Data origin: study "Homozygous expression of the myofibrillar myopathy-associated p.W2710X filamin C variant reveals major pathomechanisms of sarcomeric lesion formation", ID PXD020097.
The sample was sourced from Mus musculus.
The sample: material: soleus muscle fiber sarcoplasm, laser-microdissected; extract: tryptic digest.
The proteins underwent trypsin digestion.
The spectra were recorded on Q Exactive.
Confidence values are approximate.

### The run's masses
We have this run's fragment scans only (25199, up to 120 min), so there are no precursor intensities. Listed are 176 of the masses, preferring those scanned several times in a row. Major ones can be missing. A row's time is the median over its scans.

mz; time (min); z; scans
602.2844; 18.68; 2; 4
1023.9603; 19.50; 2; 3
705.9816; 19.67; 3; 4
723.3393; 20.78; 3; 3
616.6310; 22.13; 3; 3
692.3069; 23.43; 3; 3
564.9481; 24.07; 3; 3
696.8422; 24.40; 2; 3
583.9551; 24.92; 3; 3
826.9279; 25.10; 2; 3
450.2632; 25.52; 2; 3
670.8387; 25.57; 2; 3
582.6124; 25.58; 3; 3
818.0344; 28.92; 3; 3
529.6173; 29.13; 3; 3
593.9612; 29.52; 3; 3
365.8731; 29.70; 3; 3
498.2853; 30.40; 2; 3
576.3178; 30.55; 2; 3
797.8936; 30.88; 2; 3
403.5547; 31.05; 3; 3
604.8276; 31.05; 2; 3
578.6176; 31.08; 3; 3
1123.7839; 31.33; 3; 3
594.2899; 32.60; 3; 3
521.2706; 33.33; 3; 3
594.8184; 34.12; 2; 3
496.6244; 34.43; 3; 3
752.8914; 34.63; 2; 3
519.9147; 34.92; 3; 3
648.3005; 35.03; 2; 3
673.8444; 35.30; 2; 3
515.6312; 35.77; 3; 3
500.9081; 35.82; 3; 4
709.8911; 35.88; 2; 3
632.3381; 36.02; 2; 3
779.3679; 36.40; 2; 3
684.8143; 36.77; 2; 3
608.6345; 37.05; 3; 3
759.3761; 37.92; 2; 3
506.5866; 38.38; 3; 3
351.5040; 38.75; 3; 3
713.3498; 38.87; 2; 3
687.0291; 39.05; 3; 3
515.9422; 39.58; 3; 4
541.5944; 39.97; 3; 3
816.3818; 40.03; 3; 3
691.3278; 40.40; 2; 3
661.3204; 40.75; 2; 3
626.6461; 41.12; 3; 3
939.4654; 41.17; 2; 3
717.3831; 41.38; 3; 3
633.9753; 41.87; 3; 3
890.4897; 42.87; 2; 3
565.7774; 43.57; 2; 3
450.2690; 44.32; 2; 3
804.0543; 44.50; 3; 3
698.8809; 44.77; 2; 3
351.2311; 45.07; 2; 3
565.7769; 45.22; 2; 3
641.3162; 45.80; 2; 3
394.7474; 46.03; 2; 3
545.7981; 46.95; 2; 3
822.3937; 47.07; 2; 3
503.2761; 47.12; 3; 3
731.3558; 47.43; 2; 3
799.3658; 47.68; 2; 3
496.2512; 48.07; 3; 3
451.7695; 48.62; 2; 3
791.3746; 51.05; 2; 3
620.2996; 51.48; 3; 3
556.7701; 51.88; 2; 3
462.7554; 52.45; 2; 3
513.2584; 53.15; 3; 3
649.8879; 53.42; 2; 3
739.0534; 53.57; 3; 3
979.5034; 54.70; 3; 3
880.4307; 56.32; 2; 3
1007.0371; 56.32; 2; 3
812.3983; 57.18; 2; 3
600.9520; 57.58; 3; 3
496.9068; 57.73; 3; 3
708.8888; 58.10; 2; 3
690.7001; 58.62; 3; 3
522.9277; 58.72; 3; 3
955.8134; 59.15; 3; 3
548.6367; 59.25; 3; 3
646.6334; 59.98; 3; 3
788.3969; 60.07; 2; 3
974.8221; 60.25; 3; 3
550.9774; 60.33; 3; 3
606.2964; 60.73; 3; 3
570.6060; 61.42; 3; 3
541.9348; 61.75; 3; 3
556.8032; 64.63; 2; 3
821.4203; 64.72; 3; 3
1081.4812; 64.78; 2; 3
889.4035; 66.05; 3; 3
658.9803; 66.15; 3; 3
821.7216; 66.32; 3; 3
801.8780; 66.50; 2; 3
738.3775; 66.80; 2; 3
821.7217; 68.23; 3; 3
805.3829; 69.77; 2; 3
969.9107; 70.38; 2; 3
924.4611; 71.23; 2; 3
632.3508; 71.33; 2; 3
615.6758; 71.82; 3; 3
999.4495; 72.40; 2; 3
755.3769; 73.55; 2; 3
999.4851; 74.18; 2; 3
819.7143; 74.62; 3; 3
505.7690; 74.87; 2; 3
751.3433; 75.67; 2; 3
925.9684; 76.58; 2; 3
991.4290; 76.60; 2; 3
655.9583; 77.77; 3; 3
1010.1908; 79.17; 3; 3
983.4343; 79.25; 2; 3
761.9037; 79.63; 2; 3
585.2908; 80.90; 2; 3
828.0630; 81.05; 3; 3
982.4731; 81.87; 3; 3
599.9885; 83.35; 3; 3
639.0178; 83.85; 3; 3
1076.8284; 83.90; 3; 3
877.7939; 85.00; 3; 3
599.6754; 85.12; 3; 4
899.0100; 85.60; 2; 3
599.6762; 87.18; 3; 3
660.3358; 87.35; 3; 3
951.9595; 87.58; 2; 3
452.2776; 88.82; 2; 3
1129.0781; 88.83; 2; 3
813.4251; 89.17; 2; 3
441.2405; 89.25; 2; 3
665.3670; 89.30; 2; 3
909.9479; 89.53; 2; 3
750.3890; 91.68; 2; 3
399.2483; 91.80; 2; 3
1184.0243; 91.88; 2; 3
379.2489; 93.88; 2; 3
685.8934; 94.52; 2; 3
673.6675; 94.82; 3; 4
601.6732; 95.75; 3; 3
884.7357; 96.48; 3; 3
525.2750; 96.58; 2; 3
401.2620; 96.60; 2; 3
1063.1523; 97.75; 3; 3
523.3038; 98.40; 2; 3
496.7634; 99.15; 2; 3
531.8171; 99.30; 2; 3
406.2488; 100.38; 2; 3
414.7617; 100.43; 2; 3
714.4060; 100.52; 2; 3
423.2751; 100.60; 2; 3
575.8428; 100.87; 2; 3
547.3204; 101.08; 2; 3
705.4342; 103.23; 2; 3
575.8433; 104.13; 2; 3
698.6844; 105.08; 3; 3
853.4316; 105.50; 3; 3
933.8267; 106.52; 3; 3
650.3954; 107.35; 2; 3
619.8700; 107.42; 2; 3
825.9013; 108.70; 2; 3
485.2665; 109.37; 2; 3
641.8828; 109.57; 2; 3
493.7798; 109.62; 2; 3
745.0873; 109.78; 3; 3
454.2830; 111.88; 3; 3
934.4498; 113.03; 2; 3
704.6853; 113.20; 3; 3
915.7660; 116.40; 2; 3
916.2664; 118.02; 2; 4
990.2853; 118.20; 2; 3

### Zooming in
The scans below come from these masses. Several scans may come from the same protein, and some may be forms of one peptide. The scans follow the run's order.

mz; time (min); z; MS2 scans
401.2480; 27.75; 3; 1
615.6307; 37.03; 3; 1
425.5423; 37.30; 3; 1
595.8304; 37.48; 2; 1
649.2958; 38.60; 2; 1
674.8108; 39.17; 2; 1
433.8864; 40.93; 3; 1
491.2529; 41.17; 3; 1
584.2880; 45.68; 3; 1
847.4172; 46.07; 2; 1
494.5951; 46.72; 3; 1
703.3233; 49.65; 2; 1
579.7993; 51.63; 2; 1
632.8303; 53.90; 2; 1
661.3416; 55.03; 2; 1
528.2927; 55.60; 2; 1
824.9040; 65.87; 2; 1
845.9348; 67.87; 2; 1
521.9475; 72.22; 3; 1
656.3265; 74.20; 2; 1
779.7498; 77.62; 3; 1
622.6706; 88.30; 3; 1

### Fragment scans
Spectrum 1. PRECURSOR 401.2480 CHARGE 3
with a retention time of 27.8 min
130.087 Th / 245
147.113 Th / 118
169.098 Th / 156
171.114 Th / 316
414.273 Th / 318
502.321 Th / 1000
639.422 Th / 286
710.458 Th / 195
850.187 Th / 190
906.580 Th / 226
Candidates:
1. TPPPVAPKPAVK - very strong, 99%
Source protein: Synaptopodin-2 (Synpo2, Q91YE8)
What each peak is:
147.113,y1
414.273,y4
639.422,y6
710.458,y7
906.580,y9
502.321,y10++
130.087,y1-NH3
171.114,a2
169.098,internal-AP

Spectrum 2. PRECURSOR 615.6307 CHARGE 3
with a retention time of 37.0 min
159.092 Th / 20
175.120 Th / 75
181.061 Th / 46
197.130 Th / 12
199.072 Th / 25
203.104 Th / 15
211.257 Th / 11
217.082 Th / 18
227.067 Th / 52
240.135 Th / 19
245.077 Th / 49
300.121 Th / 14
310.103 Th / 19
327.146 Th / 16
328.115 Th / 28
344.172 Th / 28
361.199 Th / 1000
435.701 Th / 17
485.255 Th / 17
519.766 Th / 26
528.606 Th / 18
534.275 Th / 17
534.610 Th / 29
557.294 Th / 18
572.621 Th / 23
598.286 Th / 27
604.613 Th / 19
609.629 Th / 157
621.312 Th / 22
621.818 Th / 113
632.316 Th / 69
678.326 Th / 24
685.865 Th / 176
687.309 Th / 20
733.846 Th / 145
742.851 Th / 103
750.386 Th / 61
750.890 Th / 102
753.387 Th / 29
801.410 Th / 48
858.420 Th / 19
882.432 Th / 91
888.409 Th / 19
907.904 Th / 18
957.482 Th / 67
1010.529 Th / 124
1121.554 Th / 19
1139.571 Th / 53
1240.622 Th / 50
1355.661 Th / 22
Candidates:
1. EDTEKERPVEVGDWR - very strong, 99%
Source protein: Troponin I, slow skeletal muscle (Tnni1, Q9WUZ5)
What each peak is:
175.120,y1
361.199,y2
632.316,y5
957.482,y8
557.294,y9++
621.818,y10++
685.865,y11++
750.386,y12++
534.275,y13+++
858.420,y14++
572.621,y14+++
245.077,b2
888.409,b7
742.851,b13++
344.172,y2-NH3
227.067,b2-H2O
328.115,b3-H2O
435.701,b7-H2O++
598.286,b10-H2O++
733.846,b13-H2O++
217.082,a2
609.629,precursor-H2O+++
197.130,internal-PV
159.092,immonium W
534.610,y13+++ iso1
750.890,y12++ iso1

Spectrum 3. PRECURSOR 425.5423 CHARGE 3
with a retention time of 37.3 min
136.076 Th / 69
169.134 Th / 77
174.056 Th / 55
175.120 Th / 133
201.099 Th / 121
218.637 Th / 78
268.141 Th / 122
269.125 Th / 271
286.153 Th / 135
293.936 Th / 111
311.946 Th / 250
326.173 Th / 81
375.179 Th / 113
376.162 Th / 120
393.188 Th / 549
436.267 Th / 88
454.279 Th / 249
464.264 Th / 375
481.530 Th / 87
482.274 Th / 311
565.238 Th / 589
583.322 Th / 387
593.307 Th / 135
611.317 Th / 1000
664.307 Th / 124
Candidates:
1. ERPVEVGDW[+31.9898]R - strong, 90%
Source protein: Troponin I, slow skeletal muscle (Tnni1, Q9WUZ5)
What each peak is:
175.120,y1
393.188,y2
565.238,y4
664.307,y5
286.153,b2
482.274,b4
611.317,b5
375.179,y2-H2O
376.162,y2-NH3
268.141,b2-H2O
269.125,b2-NH3
464.264,b4-H2O
593.307,b5-H2O
454.279,a4
583.322,a5
326.173,internal-PVE

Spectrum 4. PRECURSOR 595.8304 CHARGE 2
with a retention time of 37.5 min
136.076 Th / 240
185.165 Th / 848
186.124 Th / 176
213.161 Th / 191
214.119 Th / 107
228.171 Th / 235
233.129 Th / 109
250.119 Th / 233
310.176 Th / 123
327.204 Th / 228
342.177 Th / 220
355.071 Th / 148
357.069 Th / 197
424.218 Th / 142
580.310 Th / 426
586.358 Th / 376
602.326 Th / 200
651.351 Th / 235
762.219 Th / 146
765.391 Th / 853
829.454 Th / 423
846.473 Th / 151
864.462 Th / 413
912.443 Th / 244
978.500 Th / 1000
Candidates:
1. VINVNAK[+27.9949]NYK - strong, 90%
Source protein: Calsequestrin-1 (Casq1, O09165)
What each peak is:
310.176,y2
424.218,y3
580.310,y4
651.351,y5
765.391,y6
864.462,y7
978.500,y8
213.161,b2
327.204,b3
185.165,a2
186.124,internal-NV-CO
214.119,internal-NV
342.177,internal-NAK[+27.9949]
136.076,immonium Y

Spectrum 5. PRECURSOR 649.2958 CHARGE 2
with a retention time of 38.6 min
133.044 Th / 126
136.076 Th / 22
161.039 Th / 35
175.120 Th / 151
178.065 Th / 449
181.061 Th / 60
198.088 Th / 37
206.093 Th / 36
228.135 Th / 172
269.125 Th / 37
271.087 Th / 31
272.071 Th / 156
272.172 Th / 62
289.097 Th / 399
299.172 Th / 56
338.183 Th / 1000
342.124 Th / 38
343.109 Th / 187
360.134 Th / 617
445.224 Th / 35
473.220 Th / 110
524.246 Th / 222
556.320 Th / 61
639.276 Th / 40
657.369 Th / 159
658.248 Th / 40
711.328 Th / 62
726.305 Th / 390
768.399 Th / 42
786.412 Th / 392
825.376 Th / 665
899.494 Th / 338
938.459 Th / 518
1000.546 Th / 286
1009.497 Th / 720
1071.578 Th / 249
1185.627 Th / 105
Candidates:
1. C[+57.0215]QALVSDADYR - very strong, 99%
Source protein: Nebulin (Neb, A0A571BF58)
What each peak is:
175.120,y1
338.183,y2
524.246,y4
639.276,y5
726.305,y6
825.376,y7
938.459,y8
1009.497,y9
289.097,b2
360.134,b3
473.220,b4
271.087,b2-H2O
272.071,b2-NH3
342.124,b3-H2O
343.109,b3-NH3
133.044,a1
445.224,a4
136.076,immonium Y

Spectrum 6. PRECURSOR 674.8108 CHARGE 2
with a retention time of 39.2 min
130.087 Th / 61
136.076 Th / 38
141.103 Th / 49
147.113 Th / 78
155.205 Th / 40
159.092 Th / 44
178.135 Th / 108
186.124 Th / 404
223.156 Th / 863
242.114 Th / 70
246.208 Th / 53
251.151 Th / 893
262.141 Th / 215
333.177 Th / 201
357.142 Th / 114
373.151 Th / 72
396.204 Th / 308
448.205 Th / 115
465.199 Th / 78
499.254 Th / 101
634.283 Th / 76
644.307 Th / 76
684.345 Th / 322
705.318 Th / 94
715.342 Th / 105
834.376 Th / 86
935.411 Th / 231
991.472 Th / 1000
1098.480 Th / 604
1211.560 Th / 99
Candidates:
1. HLYTEAWDADK - very strong, 99%
Source protein: Nebulin (Neb, A0A571BF58)
What each peak is:
147.113,y1
262.141,y2
333.177,y3
448.205,y4
634.283,y5
705.318,y6
935.411,y8
1098.480,y9
1211.560,y10
251.151,b2
644.307,b5
715.342,b6
130.087,y1-NH3
396.204,b3-H2O
223.156,a2
373.151,internal-AWD
465.199,internal-YTEA
136.076,immonium Y
159.092,immonium W

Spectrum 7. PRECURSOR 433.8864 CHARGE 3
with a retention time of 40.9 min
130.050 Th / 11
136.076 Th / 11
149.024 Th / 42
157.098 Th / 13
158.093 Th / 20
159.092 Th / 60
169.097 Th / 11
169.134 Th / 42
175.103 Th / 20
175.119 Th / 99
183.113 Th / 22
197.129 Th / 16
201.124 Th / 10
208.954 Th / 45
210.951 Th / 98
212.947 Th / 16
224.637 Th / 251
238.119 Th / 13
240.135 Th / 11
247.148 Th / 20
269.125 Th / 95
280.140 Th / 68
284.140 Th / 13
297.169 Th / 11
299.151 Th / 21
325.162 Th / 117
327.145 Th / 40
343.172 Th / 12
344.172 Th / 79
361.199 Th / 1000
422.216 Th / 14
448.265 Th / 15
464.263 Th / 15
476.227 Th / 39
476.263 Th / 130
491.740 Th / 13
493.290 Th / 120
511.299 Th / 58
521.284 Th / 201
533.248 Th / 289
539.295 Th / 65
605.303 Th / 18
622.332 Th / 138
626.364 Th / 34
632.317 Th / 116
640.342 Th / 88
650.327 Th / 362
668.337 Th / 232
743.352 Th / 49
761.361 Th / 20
Compared with scan 2, the neutral mass is about 545.23 Da lighter. The peaks in common include scan 2's y1, y2 and y5. Shifted by that mass: scan 2's b7 to 343.172 (b2 here).
Candidates:
1. [+57.0215]-ERPVEVGDWR - moderate, 70%
Source protein: Troponin I, slow skeletal muscle (Tnni1, Q9WUZ5), if the peptide is right
What each peak is:
175.119,y1
361.199,y2
476.227,y3
533.248,y4
632.317,y5
761.361,y6
343.172,b2
539.295,b4
668.337,b5
158.093,y1-NH3
344.172,y2-NH3
743.352,y6-H2O
325.162,b2-H2O
422.216,b3-H2O
521.284,b4-H2O
650.327,b5-H2O
511.299,a4
640.342,a5
157.098,internal-VG
169.134,internal-PV-CO
197.129,internal-PV
159.092,immonium W

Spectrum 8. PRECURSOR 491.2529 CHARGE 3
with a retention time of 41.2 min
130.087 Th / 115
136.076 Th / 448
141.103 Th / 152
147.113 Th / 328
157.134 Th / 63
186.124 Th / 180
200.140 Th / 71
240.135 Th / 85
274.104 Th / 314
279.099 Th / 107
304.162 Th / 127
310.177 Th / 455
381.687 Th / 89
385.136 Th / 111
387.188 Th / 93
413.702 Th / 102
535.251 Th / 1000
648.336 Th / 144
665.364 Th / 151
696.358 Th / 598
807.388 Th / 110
Candidates:
1. [+57.0215]-KAYDLQSDAIYK - moderate, 70%
2. K[+57.0215]AYDLQSDAIYK - very weak, 5%
Positional isomers that this scan does not fully resolve.
Source protein: Nebulin (Neb, A0A571BF58), if the peptide is right
What each peak is, taking the likeliest candidate:
147.113,y1
310.177,y2
696.358,y6
186.124,b1
535.251,b4
648.336,b5
130.087,y1-NH3
807.388,y7-NH3
240.135,b2-NH3
274.104,internal-SDA
279.099,internal-YD
387.188,internal-SDAI
136.076,immonium Y

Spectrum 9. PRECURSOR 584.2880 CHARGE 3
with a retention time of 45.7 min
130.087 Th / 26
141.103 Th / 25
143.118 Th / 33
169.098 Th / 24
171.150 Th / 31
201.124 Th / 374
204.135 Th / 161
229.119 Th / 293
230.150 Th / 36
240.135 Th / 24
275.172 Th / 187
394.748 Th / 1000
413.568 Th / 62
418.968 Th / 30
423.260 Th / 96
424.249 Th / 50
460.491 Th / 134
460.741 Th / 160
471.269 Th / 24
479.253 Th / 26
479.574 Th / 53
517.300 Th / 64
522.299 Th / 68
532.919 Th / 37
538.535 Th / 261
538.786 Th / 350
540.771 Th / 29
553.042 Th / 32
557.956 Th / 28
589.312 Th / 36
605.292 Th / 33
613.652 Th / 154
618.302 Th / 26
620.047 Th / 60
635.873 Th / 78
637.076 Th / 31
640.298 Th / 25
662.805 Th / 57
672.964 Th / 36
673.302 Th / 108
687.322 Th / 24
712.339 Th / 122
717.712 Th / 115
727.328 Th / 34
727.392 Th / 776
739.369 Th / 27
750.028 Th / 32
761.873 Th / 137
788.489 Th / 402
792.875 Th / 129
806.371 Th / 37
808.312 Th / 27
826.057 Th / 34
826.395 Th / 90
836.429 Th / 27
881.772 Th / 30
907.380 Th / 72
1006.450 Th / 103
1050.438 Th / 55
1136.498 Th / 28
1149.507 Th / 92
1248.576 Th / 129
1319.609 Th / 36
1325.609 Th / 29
Candidates: unidentified

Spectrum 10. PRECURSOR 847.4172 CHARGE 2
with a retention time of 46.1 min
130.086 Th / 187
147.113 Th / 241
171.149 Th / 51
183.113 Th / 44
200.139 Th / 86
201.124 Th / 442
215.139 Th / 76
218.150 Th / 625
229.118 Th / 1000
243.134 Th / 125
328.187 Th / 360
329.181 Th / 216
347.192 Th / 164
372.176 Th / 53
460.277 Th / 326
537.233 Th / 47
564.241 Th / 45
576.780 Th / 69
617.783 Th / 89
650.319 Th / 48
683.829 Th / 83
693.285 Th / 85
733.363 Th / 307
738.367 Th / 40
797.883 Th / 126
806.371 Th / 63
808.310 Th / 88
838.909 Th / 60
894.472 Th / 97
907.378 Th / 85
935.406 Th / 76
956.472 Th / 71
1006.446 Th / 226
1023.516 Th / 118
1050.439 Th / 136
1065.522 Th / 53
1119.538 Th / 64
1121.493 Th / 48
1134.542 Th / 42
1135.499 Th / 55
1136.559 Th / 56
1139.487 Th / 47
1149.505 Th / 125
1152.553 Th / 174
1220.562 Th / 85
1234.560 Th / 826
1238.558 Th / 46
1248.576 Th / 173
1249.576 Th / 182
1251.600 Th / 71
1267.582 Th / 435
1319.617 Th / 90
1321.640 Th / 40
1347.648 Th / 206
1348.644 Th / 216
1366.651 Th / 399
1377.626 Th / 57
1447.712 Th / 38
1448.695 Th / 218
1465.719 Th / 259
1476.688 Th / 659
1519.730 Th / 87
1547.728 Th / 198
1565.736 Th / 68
Candidates:
1. VEVVDEERYDIEAK - very strong, 99%
Source protein: Troponin I, slow skeletal muscle (Tnni1, Q9WUZ5)
What each peak is:
147.113,y1
218.150,y2
347.192,y3
460.277,y4
738.367,y6
894.472,y7
1023.516,y8
1152.553,y9
576.780,y9++
1267.582,y10
1366.651,y11
683.829,y11++
1465.719,y12
733.363,y12++
797.883,y13++
229.118,b2
328.187,b3
956.472,b8
1119.538,b9
1234.560,b10
617.783,b10++
1347.648,b11
1476.688,b12
1547.728,b13
130.086,y1-NH3
200.139,y2-H2O
329.181,y3-H2O
1134.542,y9-H2O
1249.576,y10-H2O
1348.644,y11-H2O
1447.712,y12-H2O
1448.695,y12-NH3
201.124,a2
1519.730,a13
838.909,precursor-NH3++
564.241,internal-ERYD
Likely co-fragmented peptide: LEEAGGATSVQIEM[+15.9949]NK/2 at m/z 846.91, with b2 243.134, b3 372.176, y4 537.233, y5 650.319, y9 1065.522, y10 1136.559, y13 1321.640

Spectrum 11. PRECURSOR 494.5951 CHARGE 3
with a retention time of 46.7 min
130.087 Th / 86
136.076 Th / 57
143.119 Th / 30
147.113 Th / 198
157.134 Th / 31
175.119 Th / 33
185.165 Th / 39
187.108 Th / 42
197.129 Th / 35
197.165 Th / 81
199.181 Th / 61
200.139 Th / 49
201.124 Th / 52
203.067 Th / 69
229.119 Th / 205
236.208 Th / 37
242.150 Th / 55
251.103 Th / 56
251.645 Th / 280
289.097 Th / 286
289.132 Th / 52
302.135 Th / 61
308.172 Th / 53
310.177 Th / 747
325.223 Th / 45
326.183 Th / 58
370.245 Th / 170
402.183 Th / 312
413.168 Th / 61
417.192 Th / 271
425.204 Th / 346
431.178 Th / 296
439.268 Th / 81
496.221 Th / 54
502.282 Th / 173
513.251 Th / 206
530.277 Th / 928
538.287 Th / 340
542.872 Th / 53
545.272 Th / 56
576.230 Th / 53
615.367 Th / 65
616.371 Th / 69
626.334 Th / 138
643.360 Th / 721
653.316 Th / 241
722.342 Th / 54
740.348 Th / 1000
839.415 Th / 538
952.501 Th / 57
Candidates:
1. KC[+57.0215]QILVSDIDYK - very strong, 99%
Source protein: Nebulin (Neb, A0A571BF58)
What each peak is:
147.113,y1
310.177,y2
425.204,y3
538.287,y4
653.316,y5
740.348,y6
839.415,y7
952.501,y8
289.132,b2
417.192,b3
530.277,b4
643.360,b5
130.087,y1-NH3
722.342,y6-H2O
513.251,b4-NH3
626.334,b5-NH3
502.282,a4
615.367,a5
187.108,internal-VS
201.124,internal-DI-CO
203.067,internal-SD
229.119,internal-DI
242.150,internal-QI
289.097,internal-C[+57.0215]Q
302.135,internal-VSD
402.183,internal-C[+57.0215]QI
431.178,internal-SDID
136.076,immonium Y

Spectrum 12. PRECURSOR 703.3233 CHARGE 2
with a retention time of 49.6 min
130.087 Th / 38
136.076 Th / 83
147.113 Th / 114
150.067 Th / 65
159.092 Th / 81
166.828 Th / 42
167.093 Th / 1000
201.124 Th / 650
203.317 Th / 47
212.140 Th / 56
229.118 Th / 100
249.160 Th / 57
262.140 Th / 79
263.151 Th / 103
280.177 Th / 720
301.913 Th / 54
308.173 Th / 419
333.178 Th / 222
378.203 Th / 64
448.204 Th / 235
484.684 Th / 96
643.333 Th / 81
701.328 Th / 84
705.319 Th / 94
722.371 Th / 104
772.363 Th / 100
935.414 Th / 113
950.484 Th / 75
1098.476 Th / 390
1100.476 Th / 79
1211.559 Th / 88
Relative to scan 6, this peptide measures about 57.03 Da heavier. Shared peaks include that scan's y1, y2, y3, y4, y6, y8, y9 and y10. Shifted by that mass: scan 6's b2 to 308.173, b5 to 701.328, b6 to 772.363.
Candidates:
1. [+57.0215]-HLYTEAWDADK - weak, 50%
2. H[+57.0215]LYTEAWDADK - weak, 40%
Positional isomers that this scan does not fully resolve.
Source protein: Nebulin (Neb, A0A571BF58)
What each peak is, taking the likeliest candidate:
147.113,y1
262.140,y2
333.178,y3
448.204,y4
705.319,y6
935.414,y8
1098.476,y9
1211.559,y10
308.173,b2
701.328,b5
772.363,b6
130.087,y1-NH3
167.093,a1
280.177,a2
378.203,internal-LYT
136.076,immonium Y
159.092,immonium W

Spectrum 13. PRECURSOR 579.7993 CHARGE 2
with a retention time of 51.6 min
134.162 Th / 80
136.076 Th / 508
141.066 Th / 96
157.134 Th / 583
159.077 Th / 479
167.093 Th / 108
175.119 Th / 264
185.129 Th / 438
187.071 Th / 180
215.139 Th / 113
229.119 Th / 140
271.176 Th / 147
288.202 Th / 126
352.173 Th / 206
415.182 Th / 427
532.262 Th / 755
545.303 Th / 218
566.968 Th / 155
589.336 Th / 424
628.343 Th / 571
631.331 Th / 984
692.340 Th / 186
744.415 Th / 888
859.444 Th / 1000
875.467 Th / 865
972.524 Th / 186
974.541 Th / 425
Candidates:
1. DALDIVYH[+57.0215]R - moderate, 75%
Source protein: Nebulin (Neb, A0A571BF58), if the peptide is right
What each peak is:
175.119,y1
532.262,y3
631.331,y4
744.415,y5
859.444,y6
972.524,y7
187.071,b2
415.182,b4
352.173,y2-NH3
159.077,a2
157.134,internal-AL-CO
185.129,internal-AL
229.119,internal-LD
136.076,immonium Y

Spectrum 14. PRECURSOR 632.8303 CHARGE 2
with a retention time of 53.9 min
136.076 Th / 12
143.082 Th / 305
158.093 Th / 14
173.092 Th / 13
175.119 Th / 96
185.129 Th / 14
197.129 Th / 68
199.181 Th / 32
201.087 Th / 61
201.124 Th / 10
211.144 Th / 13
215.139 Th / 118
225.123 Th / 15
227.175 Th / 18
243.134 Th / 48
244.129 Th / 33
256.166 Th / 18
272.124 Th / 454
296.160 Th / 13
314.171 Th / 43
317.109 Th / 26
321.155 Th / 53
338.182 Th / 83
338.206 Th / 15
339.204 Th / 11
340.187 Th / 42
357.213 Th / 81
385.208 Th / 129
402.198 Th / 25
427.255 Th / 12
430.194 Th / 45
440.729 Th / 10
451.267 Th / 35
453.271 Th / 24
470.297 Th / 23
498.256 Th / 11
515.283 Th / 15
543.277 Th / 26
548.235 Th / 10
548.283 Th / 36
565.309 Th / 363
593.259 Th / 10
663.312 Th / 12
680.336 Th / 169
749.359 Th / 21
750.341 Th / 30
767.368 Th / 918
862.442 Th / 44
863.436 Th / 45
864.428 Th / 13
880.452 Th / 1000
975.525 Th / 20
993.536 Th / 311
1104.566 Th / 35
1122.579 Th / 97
Candidates:
1. AAEILSDNIYR - very strong, 99%
Source protein: Nebulin (Neb, A0A571BF58)
What each peak is:
175.119,y1
338.182,y2
451.267,y3
565.309,y4
680.336,y5
767.368,y6
880.452,y7
440.729,y7++
993.536,y8
1122.579,y9
143.082,b2
272.124,b3
385.208,b4
158.093,y1-NH3
321.155,y2-NH3
548.283,y4-NH3
663.312,y5-NH3
749.359,y6-H2O
750.341,y6-NH3
862.442,y7-H2O
975.525,y8-H2O
1104.566,y9-H2O
244.129,a3
357.213,a4
173.092,internal-AE-CO
199.181,internal-IL-CO
201.087,internal-AE
201.124,internal-LS
215.139,internal-EI-CO
225.123,internal-EI-H2O
227.175,internal-IL
243.134,internal-EI
296.160,internal-AEI-H2O
314.171,internal-AEI
317.109,internal-SDN
427.255,internal-AEIL
430.194,internal-LSDN
136.076,immonium Y

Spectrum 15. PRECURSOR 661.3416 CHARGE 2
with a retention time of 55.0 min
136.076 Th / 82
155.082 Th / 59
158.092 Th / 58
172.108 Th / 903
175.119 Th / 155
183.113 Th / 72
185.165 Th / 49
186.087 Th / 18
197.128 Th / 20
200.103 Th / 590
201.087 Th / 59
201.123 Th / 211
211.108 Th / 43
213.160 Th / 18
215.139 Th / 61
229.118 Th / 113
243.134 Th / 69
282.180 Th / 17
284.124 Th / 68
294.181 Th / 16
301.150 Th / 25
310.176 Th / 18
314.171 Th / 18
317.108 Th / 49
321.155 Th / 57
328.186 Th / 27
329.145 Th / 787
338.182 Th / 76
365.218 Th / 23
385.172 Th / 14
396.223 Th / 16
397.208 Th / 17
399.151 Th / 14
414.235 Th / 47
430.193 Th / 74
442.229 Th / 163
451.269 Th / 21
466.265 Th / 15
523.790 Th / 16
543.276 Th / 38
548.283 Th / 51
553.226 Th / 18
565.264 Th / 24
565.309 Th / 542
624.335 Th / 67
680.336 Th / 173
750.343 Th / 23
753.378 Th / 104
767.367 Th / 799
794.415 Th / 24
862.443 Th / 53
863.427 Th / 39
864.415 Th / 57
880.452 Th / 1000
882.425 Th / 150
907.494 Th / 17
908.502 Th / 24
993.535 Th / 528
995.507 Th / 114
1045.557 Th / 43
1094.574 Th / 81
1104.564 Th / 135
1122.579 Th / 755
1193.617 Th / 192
Against scan 14, this peptide measures about 57.02 Da heavier. The peaks in common include that scan's y2, y3, y4, y5, y6, y7, y8 and y9. Moved by the same mass: scan 14's b2 to 200.103, b3 to 329.145, b4 to 442.229.
Candidates:
1. [+57.0215]-AAEILSDNIYR - strong, 90%
Source protein: Nebulin (Neb, A0A571BF58)
What each peak is:
175.119,y1
338.182,y2
451.269,y3
565.309,y4
680.336,y5
767.367,y6
880.452,y7
993.535,y8
1122.579,y9
1193.617,y10
200.103,b2
329.145,b3
442.229,b4
158.092,y1-NH3
321.155,y2-NH3
548.283,y4-NH3
750.343,y6-NH3
862.443,y7-H2O
863.427,y7-NH3
1104.564,y9-H2O
624.335,b6-H2O
172.108,a2
301.150,a3
414.235,a4
183.113,internal-LS-H2O
201.087,internal-AE
201.123,internal-LS
215.139,internal-EI-CO
243.134,internal-EI
314.171,internal-AEI
317.108,internal-SDN
430.193,internal-LSDN
136.076,immonium Y

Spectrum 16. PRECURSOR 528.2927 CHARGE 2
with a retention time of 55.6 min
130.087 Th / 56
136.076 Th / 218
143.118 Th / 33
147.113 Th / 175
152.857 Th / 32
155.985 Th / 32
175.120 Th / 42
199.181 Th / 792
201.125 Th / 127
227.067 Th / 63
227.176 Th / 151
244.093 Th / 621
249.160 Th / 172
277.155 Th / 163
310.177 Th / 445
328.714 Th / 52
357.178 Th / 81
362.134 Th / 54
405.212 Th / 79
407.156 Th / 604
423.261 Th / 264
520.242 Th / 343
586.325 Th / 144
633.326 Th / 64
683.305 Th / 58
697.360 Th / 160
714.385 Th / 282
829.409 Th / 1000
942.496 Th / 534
Candidates:
1. ILDQYLYK - very strong, 99%
Source protein: Nebulin (Neb, A0A571BF58)
What each peak is:
147.113,y1
310.177,y2
423.261,y3
586.325,y4
714.385,y5
829.409,y6
942.496,y7
227.176,b2
633.326,b5
130.087,y1-NH3
697.360,y5-NH3
199.181,a2
244.093,internal-DQ
249.160,internal-YL-CO
277.155,internal-YL
357.178,internal-LDQ
405.212,internal-QYL
407.156,internal-DQY
520.242,internal-LDQY
136.076,immonium Y

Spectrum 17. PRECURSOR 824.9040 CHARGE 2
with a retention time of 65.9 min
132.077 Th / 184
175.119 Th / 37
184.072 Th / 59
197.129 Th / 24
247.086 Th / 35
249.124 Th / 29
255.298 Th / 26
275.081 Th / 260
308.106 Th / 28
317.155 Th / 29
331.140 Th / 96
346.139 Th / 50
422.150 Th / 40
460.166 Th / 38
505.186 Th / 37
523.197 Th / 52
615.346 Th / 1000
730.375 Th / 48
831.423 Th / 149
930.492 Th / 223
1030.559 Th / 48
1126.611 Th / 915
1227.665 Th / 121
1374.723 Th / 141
Candidates:
1. [+57.0215]-GC[+57.0215]FTPVVTDPITER - strong, 85%
Source protein: Nebulin (Neb, A0A571BF58)
What each peak is:
175.119,y1
615.346,y5
730.375,y6
831.423,y7
930.492,y8
1126.611,y10
1227.665,y11
1374.723,y12
275.081,b2
422.150,b3
523.197,b4
505.186,b4-H2O
247.086,a2
197.129,internal-PV
249.124,internal-FT
308.106,internal-C[+57.0215]F

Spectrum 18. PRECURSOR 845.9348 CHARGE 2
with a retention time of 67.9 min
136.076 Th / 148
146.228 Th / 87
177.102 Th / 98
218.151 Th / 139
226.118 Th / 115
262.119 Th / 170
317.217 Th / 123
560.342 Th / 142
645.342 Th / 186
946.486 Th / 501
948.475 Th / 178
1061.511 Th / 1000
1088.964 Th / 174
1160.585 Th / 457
Candidates:
1. GVGFGLVDSEK[+27.9949]DAAVAK - very weak, 35%
Source protein: Calsequestrin-1 (Casq1, O09165), if the peptide is right
What each peak is:
218.151,y2
317.217,y3
946.486,y9
1061.511,y10
1160.585,y11
262.119,internal-GFG

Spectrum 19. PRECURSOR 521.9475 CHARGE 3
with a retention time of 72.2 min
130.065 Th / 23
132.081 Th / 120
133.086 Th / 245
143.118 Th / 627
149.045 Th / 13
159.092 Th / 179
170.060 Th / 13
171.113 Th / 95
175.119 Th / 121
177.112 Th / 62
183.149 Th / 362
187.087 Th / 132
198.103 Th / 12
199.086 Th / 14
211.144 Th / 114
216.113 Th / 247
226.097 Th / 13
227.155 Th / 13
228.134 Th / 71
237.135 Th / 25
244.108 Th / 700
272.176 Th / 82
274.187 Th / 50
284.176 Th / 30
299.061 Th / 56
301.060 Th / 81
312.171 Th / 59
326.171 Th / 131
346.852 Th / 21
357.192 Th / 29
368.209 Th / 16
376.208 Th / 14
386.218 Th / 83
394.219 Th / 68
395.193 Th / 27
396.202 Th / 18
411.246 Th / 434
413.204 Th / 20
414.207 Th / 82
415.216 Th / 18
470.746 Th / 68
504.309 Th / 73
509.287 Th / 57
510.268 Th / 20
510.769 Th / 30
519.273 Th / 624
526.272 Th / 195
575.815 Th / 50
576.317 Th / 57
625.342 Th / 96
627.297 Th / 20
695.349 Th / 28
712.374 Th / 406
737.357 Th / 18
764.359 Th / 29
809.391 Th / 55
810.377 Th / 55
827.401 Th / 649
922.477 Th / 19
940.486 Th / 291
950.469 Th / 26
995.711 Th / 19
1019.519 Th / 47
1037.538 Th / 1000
Candidates:
1. GIGWIPLDSVDHVR - very strong, 99%
Source protein: Nebulin (Neb, A0A571BF58)
What each peak is:
175.119,y1
274.187,y2
411.246,y3
526.272,y4
625.342,y5
712.374,y6
827.401,y7
940.486,y8
470.746,y8++
1037.538,y9
519.273,y9++
575.815,y10++
171.113,b2
228.134,b3
394.219,y3-NH3
809.391,y7-H2O
810.377,y7-NH3
922.477,y8-H2O
1019.519,y9-H2O
510.268,y9-H2O++
396.202,b4-H2O
509.287,b5-H2O
143.118,a2
183.149,internal-IP-CO
211.144,internal-IP
216.113,internal-GW-CO
237.135,internal-HV
244.108,internal-GW
326.171,internal-PLD
357.192,internal-IGW
413.204,internal-PLDS
415.216,internal-LDSV
627.297,internal-PLDSVD
159.092,immonium W
576.317,y10++ iso1

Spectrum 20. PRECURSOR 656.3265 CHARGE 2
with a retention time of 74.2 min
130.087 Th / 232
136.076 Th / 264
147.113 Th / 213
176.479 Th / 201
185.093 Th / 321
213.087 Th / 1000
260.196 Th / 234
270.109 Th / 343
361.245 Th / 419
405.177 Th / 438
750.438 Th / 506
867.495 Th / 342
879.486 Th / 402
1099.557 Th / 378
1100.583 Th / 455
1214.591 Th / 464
Candidates:
1. PDGYEFLETLK - very strong, 99%
Source protein: Calsequestrin-1 (Casq1, O09165)
What each peak is:
147.113,y1
260.196,y2
361.245,y3
750.438,y6
879.486,y7
1099.557,y9
1214.591,y10
213.087,b2
270.109,b3
130.087,y1-NH3
185.093,a2
136.076,immonium Y

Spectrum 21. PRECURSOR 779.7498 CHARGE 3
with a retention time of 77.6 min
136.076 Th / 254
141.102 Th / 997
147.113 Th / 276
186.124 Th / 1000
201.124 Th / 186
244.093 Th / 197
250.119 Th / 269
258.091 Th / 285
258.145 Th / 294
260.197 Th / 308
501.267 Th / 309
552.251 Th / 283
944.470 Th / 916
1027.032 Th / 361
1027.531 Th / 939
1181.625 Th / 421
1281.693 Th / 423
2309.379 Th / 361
Candidates:
1. [+57.0215]-KVTDQISDIVYKDDLTWLK - very weak, 35%
Source protein: Nebulin (Neb, A0A571BF58), if the peptide is right
What each peak is:
147.113,y1
260.197,y2
1181.625,y9
1027.032,y17++
186.124,b1
501.267,b4
944.470,b8
201.124,internal-VT
244.093,internal-DQ
136.076,immonium Y

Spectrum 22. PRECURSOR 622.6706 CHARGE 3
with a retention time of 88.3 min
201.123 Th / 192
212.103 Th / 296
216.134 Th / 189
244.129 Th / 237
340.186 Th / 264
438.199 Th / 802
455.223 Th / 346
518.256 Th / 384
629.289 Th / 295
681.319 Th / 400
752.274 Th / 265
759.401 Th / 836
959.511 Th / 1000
Candidates:
1. [+57.0215]-VSPNPELLSLLQNAEGK - weak, 40%
Source protein: Synaptopodin-2 (Synpo2, Q91YE8), if the peptide is right
What each peak is:
518.256,y5
759.401,y7
959.511,y9
244.129,b2
455.223,b4
681.319,b6
629.289,y6-NH3
438.199,b4-NH3
216.134,a2
201.123,internal-LS
212.103,internal-PN
340.186,internal-PEL

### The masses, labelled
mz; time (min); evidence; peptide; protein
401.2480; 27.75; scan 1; TPPPVAPKPAVK; Synpo2
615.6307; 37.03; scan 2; EDTEKERPVEVGDWR; Tnni1
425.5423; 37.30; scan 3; ERPVEVGDW[+31.9898]R; Tnni1
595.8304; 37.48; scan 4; VINVNAK[+27.9949]NYK; Casq1
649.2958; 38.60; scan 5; C[+57.0215]QALVSDADYR; Neb
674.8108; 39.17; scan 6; HLYTEAWDADK; Neb
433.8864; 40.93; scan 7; [+57.0215]-ERPVEVGDWR (uncertain); Tnni1, if the peptide is right
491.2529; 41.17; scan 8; [+57.0215]-KAYDLQSDAIYK (uncertain); Neb, if the peptide is right
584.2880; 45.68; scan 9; no label; -
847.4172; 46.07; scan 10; VEVVDEERYDIEAK; Tnni1
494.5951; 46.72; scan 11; KC[+57.0215]QILVSDIDYK; Neb
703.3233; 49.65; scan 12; [+57.0215]-HLYTEAWDADK (site uncertain); Neb
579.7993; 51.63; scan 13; DALDIVYH[+57.0215]R (uncertain); Neb, if the peptide is right
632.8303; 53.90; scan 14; AAEILSDNIYR; Neb
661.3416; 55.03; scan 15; [+57.0215]-AAEILSDNIYR; Neb
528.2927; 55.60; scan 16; ILDQYLYK; Neb
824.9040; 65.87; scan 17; [+57.0215]-GC[+57.0215]FTPVVTDPITER; Neb
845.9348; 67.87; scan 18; GVGFGLVDSEK[+27.9949]DAAVAK (only a guess); Casq1, if the peptide is right
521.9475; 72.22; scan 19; GIGWIPLDSVDHVR; Neb
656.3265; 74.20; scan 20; PDGYEFLETLK; Casq1
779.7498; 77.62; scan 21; [+57.0215]-KVTDQISDIVYKDDLTWLK (only a guess); Neb, if the peptide is right
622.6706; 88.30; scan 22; [+57.0215]-VSPNPELLSLLQNAEGK (only a guess); Synpo2, if the peptide is right

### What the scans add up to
- Scans 2, 3 and 10: 3 peptides of Troponin I, slow skeletal muscle (Tnni1, Q9WUZ5). These scans cover residues 73-86 and 148-162 of its 187 residues. Scan 7 may belong here too.
- Scans 4 and 20: 2 peptides of Calsequestrin-1 (Casq1, O09165). These scans cover residues 49-58 and 294-304 of its 405 residues. Scan 18 may belong here too.
- Scans 5, 6, 11, 12, 14, 15, 16, 17 and 19: 7 peptides of Nebulin (Neb, A0A571BF58). These scans cover residues 2367-2377, 3095-3106, 3162-3172, 3931-3941, 4932-4939, 5087-5100 and 7299-7312 of its 7523 residues. Scans 8, 13 and 21 may belong here too.